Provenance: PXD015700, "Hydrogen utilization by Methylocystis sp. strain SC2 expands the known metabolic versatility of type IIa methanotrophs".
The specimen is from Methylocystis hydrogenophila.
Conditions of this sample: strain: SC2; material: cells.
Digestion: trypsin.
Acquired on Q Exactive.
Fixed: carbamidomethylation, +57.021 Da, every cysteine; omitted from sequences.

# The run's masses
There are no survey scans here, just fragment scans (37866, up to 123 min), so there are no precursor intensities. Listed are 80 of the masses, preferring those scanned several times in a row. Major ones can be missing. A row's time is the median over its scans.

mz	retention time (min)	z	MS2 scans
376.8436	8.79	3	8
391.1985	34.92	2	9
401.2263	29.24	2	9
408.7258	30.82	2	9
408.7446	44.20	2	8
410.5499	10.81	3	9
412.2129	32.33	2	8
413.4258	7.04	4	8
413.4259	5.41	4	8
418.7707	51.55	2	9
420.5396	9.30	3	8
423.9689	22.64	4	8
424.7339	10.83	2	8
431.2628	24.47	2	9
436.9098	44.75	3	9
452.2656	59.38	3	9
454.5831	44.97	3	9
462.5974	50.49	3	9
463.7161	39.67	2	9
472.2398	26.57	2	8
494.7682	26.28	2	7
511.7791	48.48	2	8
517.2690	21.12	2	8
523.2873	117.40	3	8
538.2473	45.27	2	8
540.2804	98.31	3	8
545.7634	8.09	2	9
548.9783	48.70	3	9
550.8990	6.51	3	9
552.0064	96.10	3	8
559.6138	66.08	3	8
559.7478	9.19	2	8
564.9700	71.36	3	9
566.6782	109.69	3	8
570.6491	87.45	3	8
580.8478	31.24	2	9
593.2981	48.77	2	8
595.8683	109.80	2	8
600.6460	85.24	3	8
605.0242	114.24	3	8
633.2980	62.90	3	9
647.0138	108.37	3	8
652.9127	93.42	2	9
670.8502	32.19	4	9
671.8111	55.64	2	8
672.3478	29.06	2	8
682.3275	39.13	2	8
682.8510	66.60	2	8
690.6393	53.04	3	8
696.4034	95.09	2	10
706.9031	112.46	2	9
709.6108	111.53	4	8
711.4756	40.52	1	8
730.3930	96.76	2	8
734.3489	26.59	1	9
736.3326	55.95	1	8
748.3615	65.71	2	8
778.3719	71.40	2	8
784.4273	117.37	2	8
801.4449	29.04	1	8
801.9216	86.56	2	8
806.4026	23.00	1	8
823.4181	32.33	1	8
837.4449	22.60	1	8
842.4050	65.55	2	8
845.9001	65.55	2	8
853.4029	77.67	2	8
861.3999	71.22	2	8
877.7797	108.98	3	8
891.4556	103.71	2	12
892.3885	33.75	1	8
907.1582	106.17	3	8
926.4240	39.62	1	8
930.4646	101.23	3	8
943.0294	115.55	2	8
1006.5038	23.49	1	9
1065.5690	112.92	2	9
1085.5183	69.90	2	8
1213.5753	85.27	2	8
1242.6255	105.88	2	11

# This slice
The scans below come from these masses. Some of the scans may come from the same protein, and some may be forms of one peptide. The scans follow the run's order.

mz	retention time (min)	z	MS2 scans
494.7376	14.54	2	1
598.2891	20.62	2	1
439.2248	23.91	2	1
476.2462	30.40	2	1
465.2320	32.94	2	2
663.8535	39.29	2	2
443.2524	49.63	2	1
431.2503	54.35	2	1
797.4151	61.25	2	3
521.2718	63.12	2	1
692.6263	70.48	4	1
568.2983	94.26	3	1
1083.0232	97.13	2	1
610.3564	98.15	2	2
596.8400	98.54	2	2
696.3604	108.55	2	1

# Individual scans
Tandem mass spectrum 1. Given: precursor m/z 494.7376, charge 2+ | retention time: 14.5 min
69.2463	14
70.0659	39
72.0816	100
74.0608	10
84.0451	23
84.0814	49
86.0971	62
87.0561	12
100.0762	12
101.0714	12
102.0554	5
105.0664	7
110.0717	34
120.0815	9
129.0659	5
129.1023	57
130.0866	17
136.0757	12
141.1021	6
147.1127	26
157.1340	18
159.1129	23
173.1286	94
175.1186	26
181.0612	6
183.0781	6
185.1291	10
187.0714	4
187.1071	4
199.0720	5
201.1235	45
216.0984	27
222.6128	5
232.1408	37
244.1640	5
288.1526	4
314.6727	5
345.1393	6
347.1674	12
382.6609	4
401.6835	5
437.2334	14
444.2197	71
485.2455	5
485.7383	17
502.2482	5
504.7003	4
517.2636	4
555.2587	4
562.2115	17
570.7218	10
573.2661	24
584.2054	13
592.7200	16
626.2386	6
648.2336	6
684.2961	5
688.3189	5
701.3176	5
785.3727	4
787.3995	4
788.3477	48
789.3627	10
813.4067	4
Match: SLSQEPDGR (99%)
Peak labels:
70.0659,imm P
84.0451,imm E-H2O
86.0971,imm L/I
101.0714,imm Q
102.0554,imm E
173.1286,a2
175.1186,y1
201.1235,b2
216.0984,SQ internal
222.6128,y4++
232.1408,y2
288.1526,b3
345.1393,SQE internal
347.1674,y3
444.2197,y4
485.7383,prec-H2O++
555.2587,y5-H2O
573.2661,y5
684.2961,y6-NH3
701.3176,y6
788.3477,y7

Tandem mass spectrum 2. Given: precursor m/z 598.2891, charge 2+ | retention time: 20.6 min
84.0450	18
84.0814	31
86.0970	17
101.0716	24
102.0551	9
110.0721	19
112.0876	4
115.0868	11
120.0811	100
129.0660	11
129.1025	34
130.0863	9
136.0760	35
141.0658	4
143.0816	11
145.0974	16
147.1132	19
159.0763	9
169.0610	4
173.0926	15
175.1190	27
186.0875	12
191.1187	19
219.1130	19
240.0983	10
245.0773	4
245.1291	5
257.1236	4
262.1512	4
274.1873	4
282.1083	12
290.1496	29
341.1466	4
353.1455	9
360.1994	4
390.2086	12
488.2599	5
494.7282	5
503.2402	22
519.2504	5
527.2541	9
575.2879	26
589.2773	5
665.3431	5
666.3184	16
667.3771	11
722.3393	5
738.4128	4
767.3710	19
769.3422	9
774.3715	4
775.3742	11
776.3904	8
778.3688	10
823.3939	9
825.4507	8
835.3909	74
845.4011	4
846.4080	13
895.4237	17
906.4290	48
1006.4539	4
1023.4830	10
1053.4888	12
Match: TAQQTFEQSR (99%)
Peak labels:
84.0450,imm E-H2O
101.0716,imm Q
102.0551,imm E
112.0876,imm R-NH3
120.0811,imm F
145.0974,a2
173.0926,b2
175.1190,y1
262.1512,y2
390.2086,y3
503.2402,y8-H2O++
519.2504,y4
589.2773,prec-H2O++
666.3184,y5
767.3710,y6
895.4237,y7
1006.4539,y8-NH3
1023.4830,y8

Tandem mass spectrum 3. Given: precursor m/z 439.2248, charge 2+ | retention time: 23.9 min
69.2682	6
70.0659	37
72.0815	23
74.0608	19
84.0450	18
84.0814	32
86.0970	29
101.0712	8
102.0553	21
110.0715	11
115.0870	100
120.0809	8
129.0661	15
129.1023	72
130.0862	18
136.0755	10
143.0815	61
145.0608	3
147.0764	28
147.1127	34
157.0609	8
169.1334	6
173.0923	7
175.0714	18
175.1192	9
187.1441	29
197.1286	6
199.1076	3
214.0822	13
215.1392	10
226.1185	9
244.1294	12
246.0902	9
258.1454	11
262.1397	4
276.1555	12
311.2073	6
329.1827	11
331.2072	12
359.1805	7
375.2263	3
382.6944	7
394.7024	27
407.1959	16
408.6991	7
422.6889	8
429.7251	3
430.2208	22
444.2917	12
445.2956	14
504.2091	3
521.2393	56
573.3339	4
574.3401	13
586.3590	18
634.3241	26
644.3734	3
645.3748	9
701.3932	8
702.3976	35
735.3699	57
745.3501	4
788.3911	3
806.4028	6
Match: AATINMEK (99%)
Peak labels:
74.0608,imm T
84.0450,imm E-H2O
84.0814,imm K-NH3
86.0970,imm L/I
102.0553,imm E
115.0870,a2
129.1023,y1-H2O
130.0862,y1-NH3
143.0815,b2
147.1127,y1
173.0923,AT internal
187.1441,TI-CO internal
197.1286,TI-H2O internal
215.1392,TI internal
226.1185,b3-H2O
244.1294,b3
246.0902,NM internal
258.1454,y2-H2O
276.1555,y2
329.1827,TIN internal
359.1805,y6-H2O++
394.7024,y7-H2O++
407.1959,y3
430.2208,prec-H2O++
504.2091,y4-NH3
521.2393,y4
634.3241,y5
735.3699,y6
788.3911,y7-H2O
806.4028,y7

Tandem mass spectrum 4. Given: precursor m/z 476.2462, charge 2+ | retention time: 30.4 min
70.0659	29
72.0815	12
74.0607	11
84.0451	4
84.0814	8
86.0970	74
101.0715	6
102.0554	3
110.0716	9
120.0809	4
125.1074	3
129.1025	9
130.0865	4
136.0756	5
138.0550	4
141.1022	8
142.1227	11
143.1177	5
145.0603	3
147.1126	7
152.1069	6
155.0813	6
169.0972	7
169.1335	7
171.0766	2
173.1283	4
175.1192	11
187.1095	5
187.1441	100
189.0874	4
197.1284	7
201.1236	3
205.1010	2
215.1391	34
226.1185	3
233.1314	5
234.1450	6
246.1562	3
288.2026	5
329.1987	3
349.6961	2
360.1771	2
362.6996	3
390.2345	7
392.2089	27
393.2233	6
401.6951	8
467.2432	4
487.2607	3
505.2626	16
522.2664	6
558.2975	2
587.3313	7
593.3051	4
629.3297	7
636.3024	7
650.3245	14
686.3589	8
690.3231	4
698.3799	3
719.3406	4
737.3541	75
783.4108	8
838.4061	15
Match: LTSGAEFAR (99%)
Peak labels:
74.0607,imm T
84.0451,imm E-H2O
86.0970,imm L/I
102.0554,imm E
120.0809,imm F
145.0603,SG internal
171.0766,TS-H2O internal
175.1192,y1
187.1441,a2
189.0874,TS internal
197.1284,b2-H2O
215.1391,b2
246.1562,y2
360.1771,y7-H2O++
393.2233,y3
467.2432,prec-H2O++
522.2664,y4
593.3051,y5
650.3245,y6
719.3406,y7-H2O
737.3541,y7
838.4061,y8

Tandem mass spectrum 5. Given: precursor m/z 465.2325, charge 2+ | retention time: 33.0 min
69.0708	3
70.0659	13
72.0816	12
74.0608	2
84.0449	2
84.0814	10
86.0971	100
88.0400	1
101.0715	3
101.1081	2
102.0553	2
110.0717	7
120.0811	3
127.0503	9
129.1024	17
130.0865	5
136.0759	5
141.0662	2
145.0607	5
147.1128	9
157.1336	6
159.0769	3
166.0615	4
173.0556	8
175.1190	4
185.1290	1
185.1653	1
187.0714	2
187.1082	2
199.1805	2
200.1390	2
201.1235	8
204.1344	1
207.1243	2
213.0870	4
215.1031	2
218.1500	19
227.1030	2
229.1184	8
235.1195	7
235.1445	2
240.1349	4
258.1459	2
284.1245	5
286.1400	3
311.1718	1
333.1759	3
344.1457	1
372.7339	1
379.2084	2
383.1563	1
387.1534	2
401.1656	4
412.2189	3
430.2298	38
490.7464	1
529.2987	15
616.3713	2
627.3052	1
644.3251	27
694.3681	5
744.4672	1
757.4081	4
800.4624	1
Match: GDVDVPEAK (55%)
Peak labels:
70.0659,imm P
72.0816,imm V
84.0449,imm E-H2O
84.0814,imm K-NH3
88.0400,imm D
101.1081,imm K
102.0553,imm E
129.1024,y1-H2O
130.0865,y1-NH3
145.0607,a2
147.1128,y1
173.0556,b2
200.1390,y2-H2O
201.1235,y2-NH3
218.1500,y2
379.2084,y7++
387.1534,b4
757.4081,y7

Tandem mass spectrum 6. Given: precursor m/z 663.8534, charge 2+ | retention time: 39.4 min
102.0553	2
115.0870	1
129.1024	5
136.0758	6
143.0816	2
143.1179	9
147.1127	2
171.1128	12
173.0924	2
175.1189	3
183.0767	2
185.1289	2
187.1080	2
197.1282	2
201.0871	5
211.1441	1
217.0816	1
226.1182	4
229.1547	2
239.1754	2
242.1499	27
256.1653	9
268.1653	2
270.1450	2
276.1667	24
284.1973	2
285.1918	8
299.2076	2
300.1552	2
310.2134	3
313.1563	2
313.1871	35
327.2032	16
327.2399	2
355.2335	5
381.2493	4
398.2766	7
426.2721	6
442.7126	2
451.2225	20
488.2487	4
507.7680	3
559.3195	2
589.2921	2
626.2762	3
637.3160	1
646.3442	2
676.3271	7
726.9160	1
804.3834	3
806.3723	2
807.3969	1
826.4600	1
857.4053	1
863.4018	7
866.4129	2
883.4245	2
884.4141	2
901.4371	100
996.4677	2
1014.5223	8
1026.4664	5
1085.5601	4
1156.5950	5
Match: AVAALPQSTPDTR (99%)
Peak labels:
115.0870,AA-CO internal
143.0816,AA internal
143.1179,a2
171.1128,b2
175.1189,y1
185.1289,AL internal
211.1441,LP internal
217.0816,DT internal
226.1182,PQ internal
242.1499,b3
256.1653,AAL internal
276.1667,y2
285.1918,a4
313.1871,b4
355.2335,VAAL internal
398.2766,a5
426.2721,b5
442.7126,y8-NH3++
451.2225,y8++
488.2487,y4
507.7680,y9++
589.2921,y5
626.2762,PQSTPD internal
676.3271,y6
804.3834,y7
883.4245,y8-H2O
884.4141,y8-NH3
901.4371,y8
1014.5223,y9
1085.5601,y10
1156.5950,y11

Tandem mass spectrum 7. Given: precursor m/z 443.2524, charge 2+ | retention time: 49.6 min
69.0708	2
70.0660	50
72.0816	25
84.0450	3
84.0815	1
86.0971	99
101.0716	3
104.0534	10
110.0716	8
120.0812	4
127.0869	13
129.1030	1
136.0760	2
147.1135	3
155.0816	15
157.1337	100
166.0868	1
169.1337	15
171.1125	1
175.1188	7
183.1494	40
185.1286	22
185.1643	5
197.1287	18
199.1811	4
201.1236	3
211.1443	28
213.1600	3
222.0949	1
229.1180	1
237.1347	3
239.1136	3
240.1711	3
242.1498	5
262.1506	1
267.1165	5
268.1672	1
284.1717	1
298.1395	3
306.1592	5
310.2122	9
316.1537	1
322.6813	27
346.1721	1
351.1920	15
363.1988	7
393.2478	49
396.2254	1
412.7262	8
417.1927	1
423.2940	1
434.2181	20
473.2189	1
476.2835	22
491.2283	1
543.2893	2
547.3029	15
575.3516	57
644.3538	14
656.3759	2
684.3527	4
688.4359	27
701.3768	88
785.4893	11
Match: AIGPIQMR (99%)
Peak labels:
70.0660,imm P
84.0450,imm Q-NH3
86.0971,imm L/I
101.0716,imm Q
104.0534,imm M
127.0869,GP-CO internal
155.0816,GP internal
157.1337,a2
171.1125,IG internal
175.1188,y1
183.1494,PI-CO internal
185.1286,b2
211.1443,PI internal
242.1498,b3
268.1672,IGP internal
306.1592,y2
322.6813,y5++
351.1920,y6++
396.2254,GPIQ internal
417.1927,y3-NH3
434.2181,y3
547.3029,y4
644.3538,y5
684.3527,y6-NH3
701.3768,y6
Likely co-fragmented peptide: VPIVLTSR, charge 2, m/z 442.78; its peaks: b2 197.1287, y2 262.1506, b3 310.2122, y3 363.1988, y4 476.2835, y5 575.3516, y6 688.4359, y7 785.4893

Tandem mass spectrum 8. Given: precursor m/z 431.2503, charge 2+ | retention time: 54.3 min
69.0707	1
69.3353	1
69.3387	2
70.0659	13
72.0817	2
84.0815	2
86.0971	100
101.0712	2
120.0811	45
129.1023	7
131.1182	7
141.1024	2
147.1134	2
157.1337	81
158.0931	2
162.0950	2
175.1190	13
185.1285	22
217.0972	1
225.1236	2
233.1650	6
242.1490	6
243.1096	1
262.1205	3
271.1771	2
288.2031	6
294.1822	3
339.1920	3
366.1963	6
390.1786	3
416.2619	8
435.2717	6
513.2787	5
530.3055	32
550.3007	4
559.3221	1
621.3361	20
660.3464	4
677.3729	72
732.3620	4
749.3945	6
Match: ALFNQLR (99%)
Peak labels:
86.0971,imm L/I
101.0712,imm Q
120.0811,imm F
157.1337,a2
158.0931,y1-NH3
175.1190,y1
185.1285,b2
242.1490,QL internal
243.1096,NQ internal
262.1205,FN internal
271.1771,y2-NH3
288.2031,y2
339.1920,y5++
390.1786,FNQ internal
416.2619,y3
513.2787,y4-NH3
530.3055,y4
660.3464,y5-NH3
677.3729,y5

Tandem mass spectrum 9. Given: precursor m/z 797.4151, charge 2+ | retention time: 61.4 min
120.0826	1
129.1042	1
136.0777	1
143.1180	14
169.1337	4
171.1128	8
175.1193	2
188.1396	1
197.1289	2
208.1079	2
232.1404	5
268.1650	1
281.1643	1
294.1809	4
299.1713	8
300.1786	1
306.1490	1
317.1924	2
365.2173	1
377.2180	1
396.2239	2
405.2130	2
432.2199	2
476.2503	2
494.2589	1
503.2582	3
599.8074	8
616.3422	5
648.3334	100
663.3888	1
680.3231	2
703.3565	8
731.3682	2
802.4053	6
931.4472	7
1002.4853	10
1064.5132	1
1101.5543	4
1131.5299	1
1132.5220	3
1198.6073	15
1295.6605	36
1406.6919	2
Match: GIQPPVAEADIAAEGR (99%)
Peak labels:
143.1180,a2
169.1337,PV-CO internal
171.1128,b2
175.1193,y1
197.1289,PV internal
232.1404,y2
268.1650,PVA internal
281.1643,b3-H2O
294.1809,PPV internal
299.1713,b3
365.2173,PPVA internal
396.2239,b4
432.2199,y4
476.2503,b5-NH3
494.2589,PPVAE internal
503.2582,y5
599.8074,y12++
616.3422,y6
648.3334,y13++
663.3888,b7
703.3565,y14-H2O++
731.3682,y7
802.4053,y8
931.4472,y9
1002.4853,y10
1101.5543,y11
1198.6073,y12
1295.6605,y13
1406.6919,y14-NH3

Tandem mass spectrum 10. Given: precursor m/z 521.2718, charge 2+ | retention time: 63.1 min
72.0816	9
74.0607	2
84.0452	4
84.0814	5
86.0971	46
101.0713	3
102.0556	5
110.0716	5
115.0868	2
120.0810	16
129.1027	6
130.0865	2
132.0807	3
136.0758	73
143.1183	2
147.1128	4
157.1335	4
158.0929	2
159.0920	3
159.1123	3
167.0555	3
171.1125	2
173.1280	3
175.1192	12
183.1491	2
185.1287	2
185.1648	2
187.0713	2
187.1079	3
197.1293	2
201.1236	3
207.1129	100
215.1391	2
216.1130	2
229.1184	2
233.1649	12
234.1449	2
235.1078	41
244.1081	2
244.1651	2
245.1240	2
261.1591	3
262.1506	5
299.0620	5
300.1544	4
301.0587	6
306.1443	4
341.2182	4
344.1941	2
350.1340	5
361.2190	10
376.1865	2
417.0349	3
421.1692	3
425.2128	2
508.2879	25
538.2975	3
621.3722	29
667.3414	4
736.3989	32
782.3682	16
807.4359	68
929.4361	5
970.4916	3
Match: AYADLFVSR (99%)
Peak labels:
72.0816,imm V
86.0971,imm L/I
120.0810,imm F
136.0758,imm Y
158.0929,y1-NH3
159.1123,VS-CO internal
175.1192,y1
187.0713,AD internal
187.1079,VS internal
201.1236,DL-CO internal
207.1129,a2
229.1184,DL internal
235.1078,b2
245.1240,y2-NH3
262.1506,y2
300.1544,ADL internal
306.1443,b3
344.1941,y3-NH3
350.1340,YAD internal
361.2190,y3
421.1692,b4
508.2879,y4
621.3722,y5
736.3989,y6
807.4359,y7
970.4916,y8
Likely co-fragmented peptide: LFDELSYR, charge 2, m/z 521.76; its peaks: b2 261.1591, b3 376.1865, y3 425.2128, y4 538.2975, y5 667.3414, y6 782.3682, y7 929.4361

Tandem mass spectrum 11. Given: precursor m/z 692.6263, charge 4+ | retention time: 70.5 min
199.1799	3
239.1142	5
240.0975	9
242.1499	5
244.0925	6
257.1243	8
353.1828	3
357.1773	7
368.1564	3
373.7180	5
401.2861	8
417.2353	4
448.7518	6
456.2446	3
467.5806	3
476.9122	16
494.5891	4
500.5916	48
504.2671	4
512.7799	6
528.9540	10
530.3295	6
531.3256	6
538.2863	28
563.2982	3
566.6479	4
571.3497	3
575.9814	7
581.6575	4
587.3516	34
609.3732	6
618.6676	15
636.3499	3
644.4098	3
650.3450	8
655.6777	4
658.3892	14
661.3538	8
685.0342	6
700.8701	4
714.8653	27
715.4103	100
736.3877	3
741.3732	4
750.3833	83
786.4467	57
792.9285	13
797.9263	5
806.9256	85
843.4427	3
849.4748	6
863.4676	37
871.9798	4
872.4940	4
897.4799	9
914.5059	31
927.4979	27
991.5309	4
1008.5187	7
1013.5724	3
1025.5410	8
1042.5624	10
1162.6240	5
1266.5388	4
Match: RPLIEHSLSEHEALIQQAGAGELLR (99%)
Peak labels:
242.1499,IQ internal
257.1243,QQ internal
373.7180,b6++
401.2861,y3
417.2353,b7++
448.7518,y9-H2O++
476.9122,b12+++
500.5916,b13+++
512.7799,y10-H2O++
530.3295,y4
538.2863,b14+++
575.9814,b15+++
587.3516,y5
609.3732,b5
618.6676,b16+++
650.3450,b11++
658.3892,y6
661.3538,b17+++
685.0342,b18+++
714.8653,b12++
715.4103,y7
741.3732,b13-H2O++
750.3833,b13++
786.4467,y8
797.9263,b14-H2O++
806.9256,b14++
863.4676,b15++
897.4799,y9-NH3
914.5059,y9
927.4979,b16++
991.5309,b17++
1025.5410,y10-NH3
1042.5624,y10
1162.6240,b10

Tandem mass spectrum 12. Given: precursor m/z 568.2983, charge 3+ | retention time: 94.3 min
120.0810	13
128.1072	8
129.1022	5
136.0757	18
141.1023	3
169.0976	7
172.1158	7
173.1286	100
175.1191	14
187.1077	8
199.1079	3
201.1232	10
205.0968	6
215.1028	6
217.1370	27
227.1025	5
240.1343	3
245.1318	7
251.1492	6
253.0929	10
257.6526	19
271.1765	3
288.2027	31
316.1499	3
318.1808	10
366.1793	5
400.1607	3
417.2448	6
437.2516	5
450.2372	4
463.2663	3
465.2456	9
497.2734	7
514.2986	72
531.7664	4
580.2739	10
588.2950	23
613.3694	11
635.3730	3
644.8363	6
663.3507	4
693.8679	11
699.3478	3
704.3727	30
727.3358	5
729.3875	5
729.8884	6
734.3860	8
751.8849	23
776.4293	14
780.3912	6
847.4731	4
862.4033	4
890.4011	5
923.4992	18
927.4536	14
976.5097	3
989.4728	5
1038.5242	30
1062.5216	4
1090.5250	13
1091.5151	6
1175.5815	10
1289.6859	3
Match: SIDVLHDFYVPEIR (99%)
Peak labels:
120.0810,imm F
136.0757,imm Y
173.1286,a2
175.1191,y1
187.1077,DV-CO internal
199.1079,PE-CO internal
201.1232,b2
215.1028,DV internal
227.1025,PE internal
251.1492,LH internal
253.0929,HD internal
257.6526,y4++
271.1765,y2-NH3
288.2027,y2
316.1499,b3
366.1793,LHD internal
400.1607,HDF internal
417.2448,y3
465.2456,DVLH internal
497.2734,y4-NH3
514.2986,y4
588.2950,y9++
613.3694,y5
644.8363,y10++
751.8849,y12++
776.4293,y6
780.3912,b7
923.4992,y7
927.4536,b8
1038.5242,y8
1062.5216,a9
1090.5250,b9
1175.5815,y9

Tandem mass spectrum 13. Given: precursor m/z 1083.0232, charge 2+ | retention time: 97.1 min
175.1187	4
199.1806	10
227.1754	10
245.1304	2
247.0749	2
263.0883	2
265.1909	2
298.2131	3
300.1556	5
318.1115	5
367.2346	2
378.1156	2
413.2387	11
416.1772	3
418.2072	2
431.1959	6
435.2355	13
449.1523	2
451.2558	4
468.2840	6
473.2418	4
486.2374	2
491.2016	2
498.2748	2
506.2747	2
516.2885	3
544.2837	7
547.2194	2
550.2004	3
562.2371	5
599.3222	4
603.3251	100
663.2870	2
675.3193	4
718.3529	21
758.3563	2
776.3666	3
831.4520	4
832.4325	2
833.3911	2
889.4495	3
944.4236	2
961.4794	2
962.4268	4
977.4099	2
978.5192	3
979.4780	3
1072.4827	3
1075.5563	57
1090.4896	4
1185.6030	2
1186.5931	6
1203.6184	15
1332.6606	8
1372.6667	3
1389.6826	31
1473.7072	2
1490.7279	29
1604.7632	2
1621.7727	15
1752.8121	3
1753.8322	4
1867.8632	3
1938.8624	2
Match: LLADMMTGEQPFIDPAPYR (99%)
Peak labels:
175.1187,y1
199.1806,a2
227.1754,b2
245.1304,PF internal
247.0749,DM internal
263.0883,MM internal
298.2131,b3
300.1556,LAD internal
318.1115,ADM internal
378.1156,DMM internal
413.2387,b4
416.1772,TGEQ internal
418.2072,y3-NH3
431.1959,LADM internal
435.2355,y3
449.1523,ADMM internal
473.2418,PFID internal
506.2747,y4
516.2885,a5
544.2837,b5
603.3251,y5
675.3193,b6
718.3529,y6
758.3563,b7-H2O
776.3666,b7
833.3911,b8
944.4236,b9-H2O
961.4794,y8-NH3
962.4268,b9
978.5192,y8
1072.4827,b10-H2O
1075.5563,y9
1090.4896,b10
1185.6030,y10-H2O
1186.5931,y10-NH3
1203.6184,y10
1332.6606,y11
1372.6667,y12-NH3
1389.6826,y12
1473.7072,y13-NH3
1490.7279,y13
1604.7632,y14-NH3
1621.7727,y14
1752.8121,y15
1867.8632,y16
1938.8624,y17

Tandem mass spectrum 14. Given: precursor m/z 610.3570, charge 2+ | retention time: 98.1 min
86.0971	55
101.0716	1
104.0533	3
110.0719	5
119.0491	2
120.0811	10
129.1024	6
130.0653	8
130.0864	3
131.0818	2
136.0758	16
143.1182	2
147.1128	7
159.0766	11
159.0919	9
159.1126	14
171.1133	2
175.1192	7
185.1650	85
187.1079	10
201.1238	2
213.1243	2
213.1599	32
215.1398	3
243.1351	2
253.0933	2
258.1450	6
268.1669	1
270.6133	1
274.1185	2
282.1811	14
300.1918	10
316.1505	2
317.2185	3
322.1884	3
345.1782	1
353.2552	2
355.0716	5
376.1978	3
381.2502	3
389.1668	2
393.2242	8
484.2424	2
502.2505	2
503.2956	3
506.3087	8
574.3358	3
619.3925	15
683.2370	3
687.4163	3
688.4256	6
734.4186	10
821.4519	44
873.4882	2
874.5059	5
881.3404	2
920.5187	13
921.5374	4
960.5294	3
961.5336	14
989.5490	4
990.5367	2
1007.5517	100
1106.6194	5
Match: LVSVSDLIAFR (99%)
Peak labels:
86.0971,imm L/I
120.0811,imm F
159.1126,VS-CO internal
175.1192,y1
185.1650,a2
187.1079,VS internal
213.1599,b2
282.1811,b3-H2O
300.1918,b3
316.1505,SDL internal
322.1884,y2
376.1978,y3-NH3
381.2502,b4-H2O
389.1668,SVSD internal
393.2242,y3
506.3087,y4
619.3925,y5
734.4186,y6
821.4519,y7
920.5187,y8
989.5490,y9-H2O
1007.5517,y9
1106.6194,y10

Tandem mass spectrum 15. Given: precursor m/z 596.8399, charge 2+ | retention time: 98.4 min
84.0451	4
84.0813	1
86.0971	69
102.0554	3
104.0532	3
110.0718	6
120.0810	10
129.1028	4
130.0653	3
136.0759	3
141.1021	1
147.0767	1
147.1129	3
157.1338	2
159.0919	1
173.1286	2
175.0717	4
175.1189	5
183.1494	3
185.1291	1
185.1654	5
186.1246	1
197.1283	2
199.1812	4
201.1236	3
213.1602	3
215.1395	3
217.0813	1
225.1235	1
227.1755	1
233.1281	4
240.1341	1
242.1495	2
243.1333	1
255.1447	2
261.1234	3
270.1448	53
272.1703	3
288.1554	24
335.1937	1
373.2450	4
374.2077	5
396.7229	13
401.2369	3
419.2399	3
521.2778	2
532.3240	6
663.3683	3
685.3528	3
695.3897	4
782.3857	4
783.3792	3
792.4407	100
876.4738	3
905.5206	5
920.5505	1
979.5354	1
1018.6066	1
Match: SSLIPYLFPR (99%)
Peak labels:
86.0971,imm L/I
120.0810,imm F
136.0759,imm Y
147.0767,a2
173.1286,SL-CO internal
175.0717,b2
175.1189,y1
199.1812,LI-CO internal
201.1236,SL internal
227.1755,LI internal
233.1281,PY-CO internal
255.1447,y2-NH3
261.1234,PY internal
270.1448,b3-H2O
272.1703,y2
288.1554,b3
373.2450,a4
374.2077,IPY internal
396.7229,y6++
401.2369,b4
419.2399,y3
521.2778,PYLF internal
532.3240,y4
695.3897,y5
792.4407,y6
905.5206,y7
1018.6066,y8

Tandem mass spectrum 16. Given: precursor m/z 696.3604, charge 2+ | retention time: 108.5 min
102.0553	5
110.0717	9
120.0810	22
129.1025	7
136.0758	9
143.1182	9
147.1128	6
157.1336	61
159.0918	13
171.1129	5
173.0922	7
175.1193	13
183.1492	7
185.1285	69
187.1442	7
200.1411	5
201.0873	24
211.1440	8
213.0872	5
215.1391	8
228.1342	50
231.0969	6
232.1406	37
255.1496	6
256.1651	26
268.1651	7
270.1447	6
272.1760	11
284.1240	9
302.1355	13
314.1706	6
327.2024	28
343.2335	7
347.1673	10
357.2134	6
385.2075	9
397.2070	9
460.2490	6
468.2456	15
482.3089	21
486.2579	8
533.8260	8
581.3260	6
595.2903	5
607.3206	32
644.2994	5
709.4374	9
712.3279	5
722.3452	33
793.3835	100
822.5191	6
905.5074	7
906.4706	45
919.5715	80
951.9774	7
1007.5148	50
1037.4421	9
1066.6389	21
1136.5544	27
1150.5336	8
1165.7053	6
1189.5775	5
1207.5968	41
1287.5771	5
Match: ALAETIADFLDGR (99%)
Peak labels:
102.0553,imm E
120.0810,imm F
157.1336,a2
173.0922,AE-CO internal
175.1193,y1
185.1285,b2
187.1442,TI-CO internal
201.0873,AE internal
213.0872,ET-H2O internal
215.1391,TI internal
231.0969,ET internal
232.1406,y2
256.1651,b3
284.1240,AET-H2O internal
302.1355,AET internal
314.1706,LAE internal
347.1673,y3
357.2134,a4
385.2075,b4
460.2490,y4
468.2456,b5-H2O
486.2579,b5
581.3260,b6-H2O
595.2903,y11-H2O++
607.3206,y5
722.3452,y6
793.3835,y7
906.4706,y8
1007.5148,y9
1136.5544,y10
1189.5775,y11-H2O
1207.5968,y11
Likely co-fragmented peptide: LNVFPINIPPLR, charge 2, m/z 696.92; its peaks: b2 228.1342, b3 327.2024, y4 482.3089, y6 709.4374, y7 822.5191, y8 919.5715, y9 1066.6389, y10 1165.7053

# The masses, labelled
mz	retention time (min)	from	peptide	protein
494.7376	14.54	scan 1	SLSQEPDGR	FAD-binding oxidoreductase (A0A3G8M513)
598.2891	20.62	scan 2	TAQQTFEQSR	cytochrome-c oxidase (A0ABX6EI25)
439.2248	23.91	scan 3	AATINMEK	Uncharacterized protein (A0A3G8M5N8)
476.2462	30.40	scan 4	LTSGAEFAR	FAD-binding oxidoreductase (A0A3G8M513)
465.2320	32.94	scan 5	GDVDVPEAK (uncertain)	a variant or close relative of Uncharacterized protein (A0A3G8M5N8), if the peptide is right
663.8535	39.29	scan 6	AVAALPQSTPDTR	Uncharacterized protein (A0A3G8M5N8)
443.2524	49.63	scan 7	AIGPIQMR	Uncharacterized protein (A0A3G8M5N8)
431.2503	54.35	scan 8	ALFNQLR	Uncharacterized protein (A0A3G8M5N8)
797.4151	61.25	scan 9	GIQPPVAEADIAAEGR	Uncharacterized protein (A0A3G8M5N8)
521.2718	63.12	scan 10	AYADLFVSR	FAD-binding oxidoreductase (A0A3G8M513)
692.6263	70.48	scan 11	RPLIEHSLSEHEALIQQAGAGELLR	FAD-binding oxidoreductase (A0A3G8M513)
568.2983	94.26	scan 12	SIDVLHDFYVPEIR	cytochrome-c oxidase (A0ABX6EI25)
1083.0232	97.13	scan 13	LLADMMTGEQPFIDPAPYR	FAD-binding oxidoreductase (A0A3G8M513)
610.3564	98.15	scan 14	LVSVSDLIAFR	ribB
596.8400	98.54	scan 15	SSLIPYLFPR	FAD-binding oxidoreductase (A0A3G8M513)
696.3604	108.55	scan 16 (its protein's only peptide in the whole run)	ALAETIADFLDGR	Glycosyltransferase family 4 protein (A0ABX6EI52) (rests on one peptide)

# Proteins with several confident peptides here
- Scans 1, 4, 10, 11, 13 and 15: 6 peptides of FAD-binding oxidoreductase (EHO51_10080, A0A3G8M513, Methylocystis rosea). These scans cover residues 53-62, 112-136, 206-214, 225-233, 309-317 and 392-410 of its 414 residues.
- Scans 2 and 12: 2 peptides of cytochrome-c oxidase (F7D13_10330, A0ABX6EI25, Methylocystis rosea). These scans cover residues 185-198 and 253-262 of its 275 residues.
- Scans 3, 6, 7, 8 and 9: 5 peptides of Uncharacterized protein (EHO51_05265, A0A3G8M5N8, Methylocystis rosea). These scans cover residues 11-23, 33-55, 306-313 and 369-376 of its 393 residues. Scan 5 may belong here too.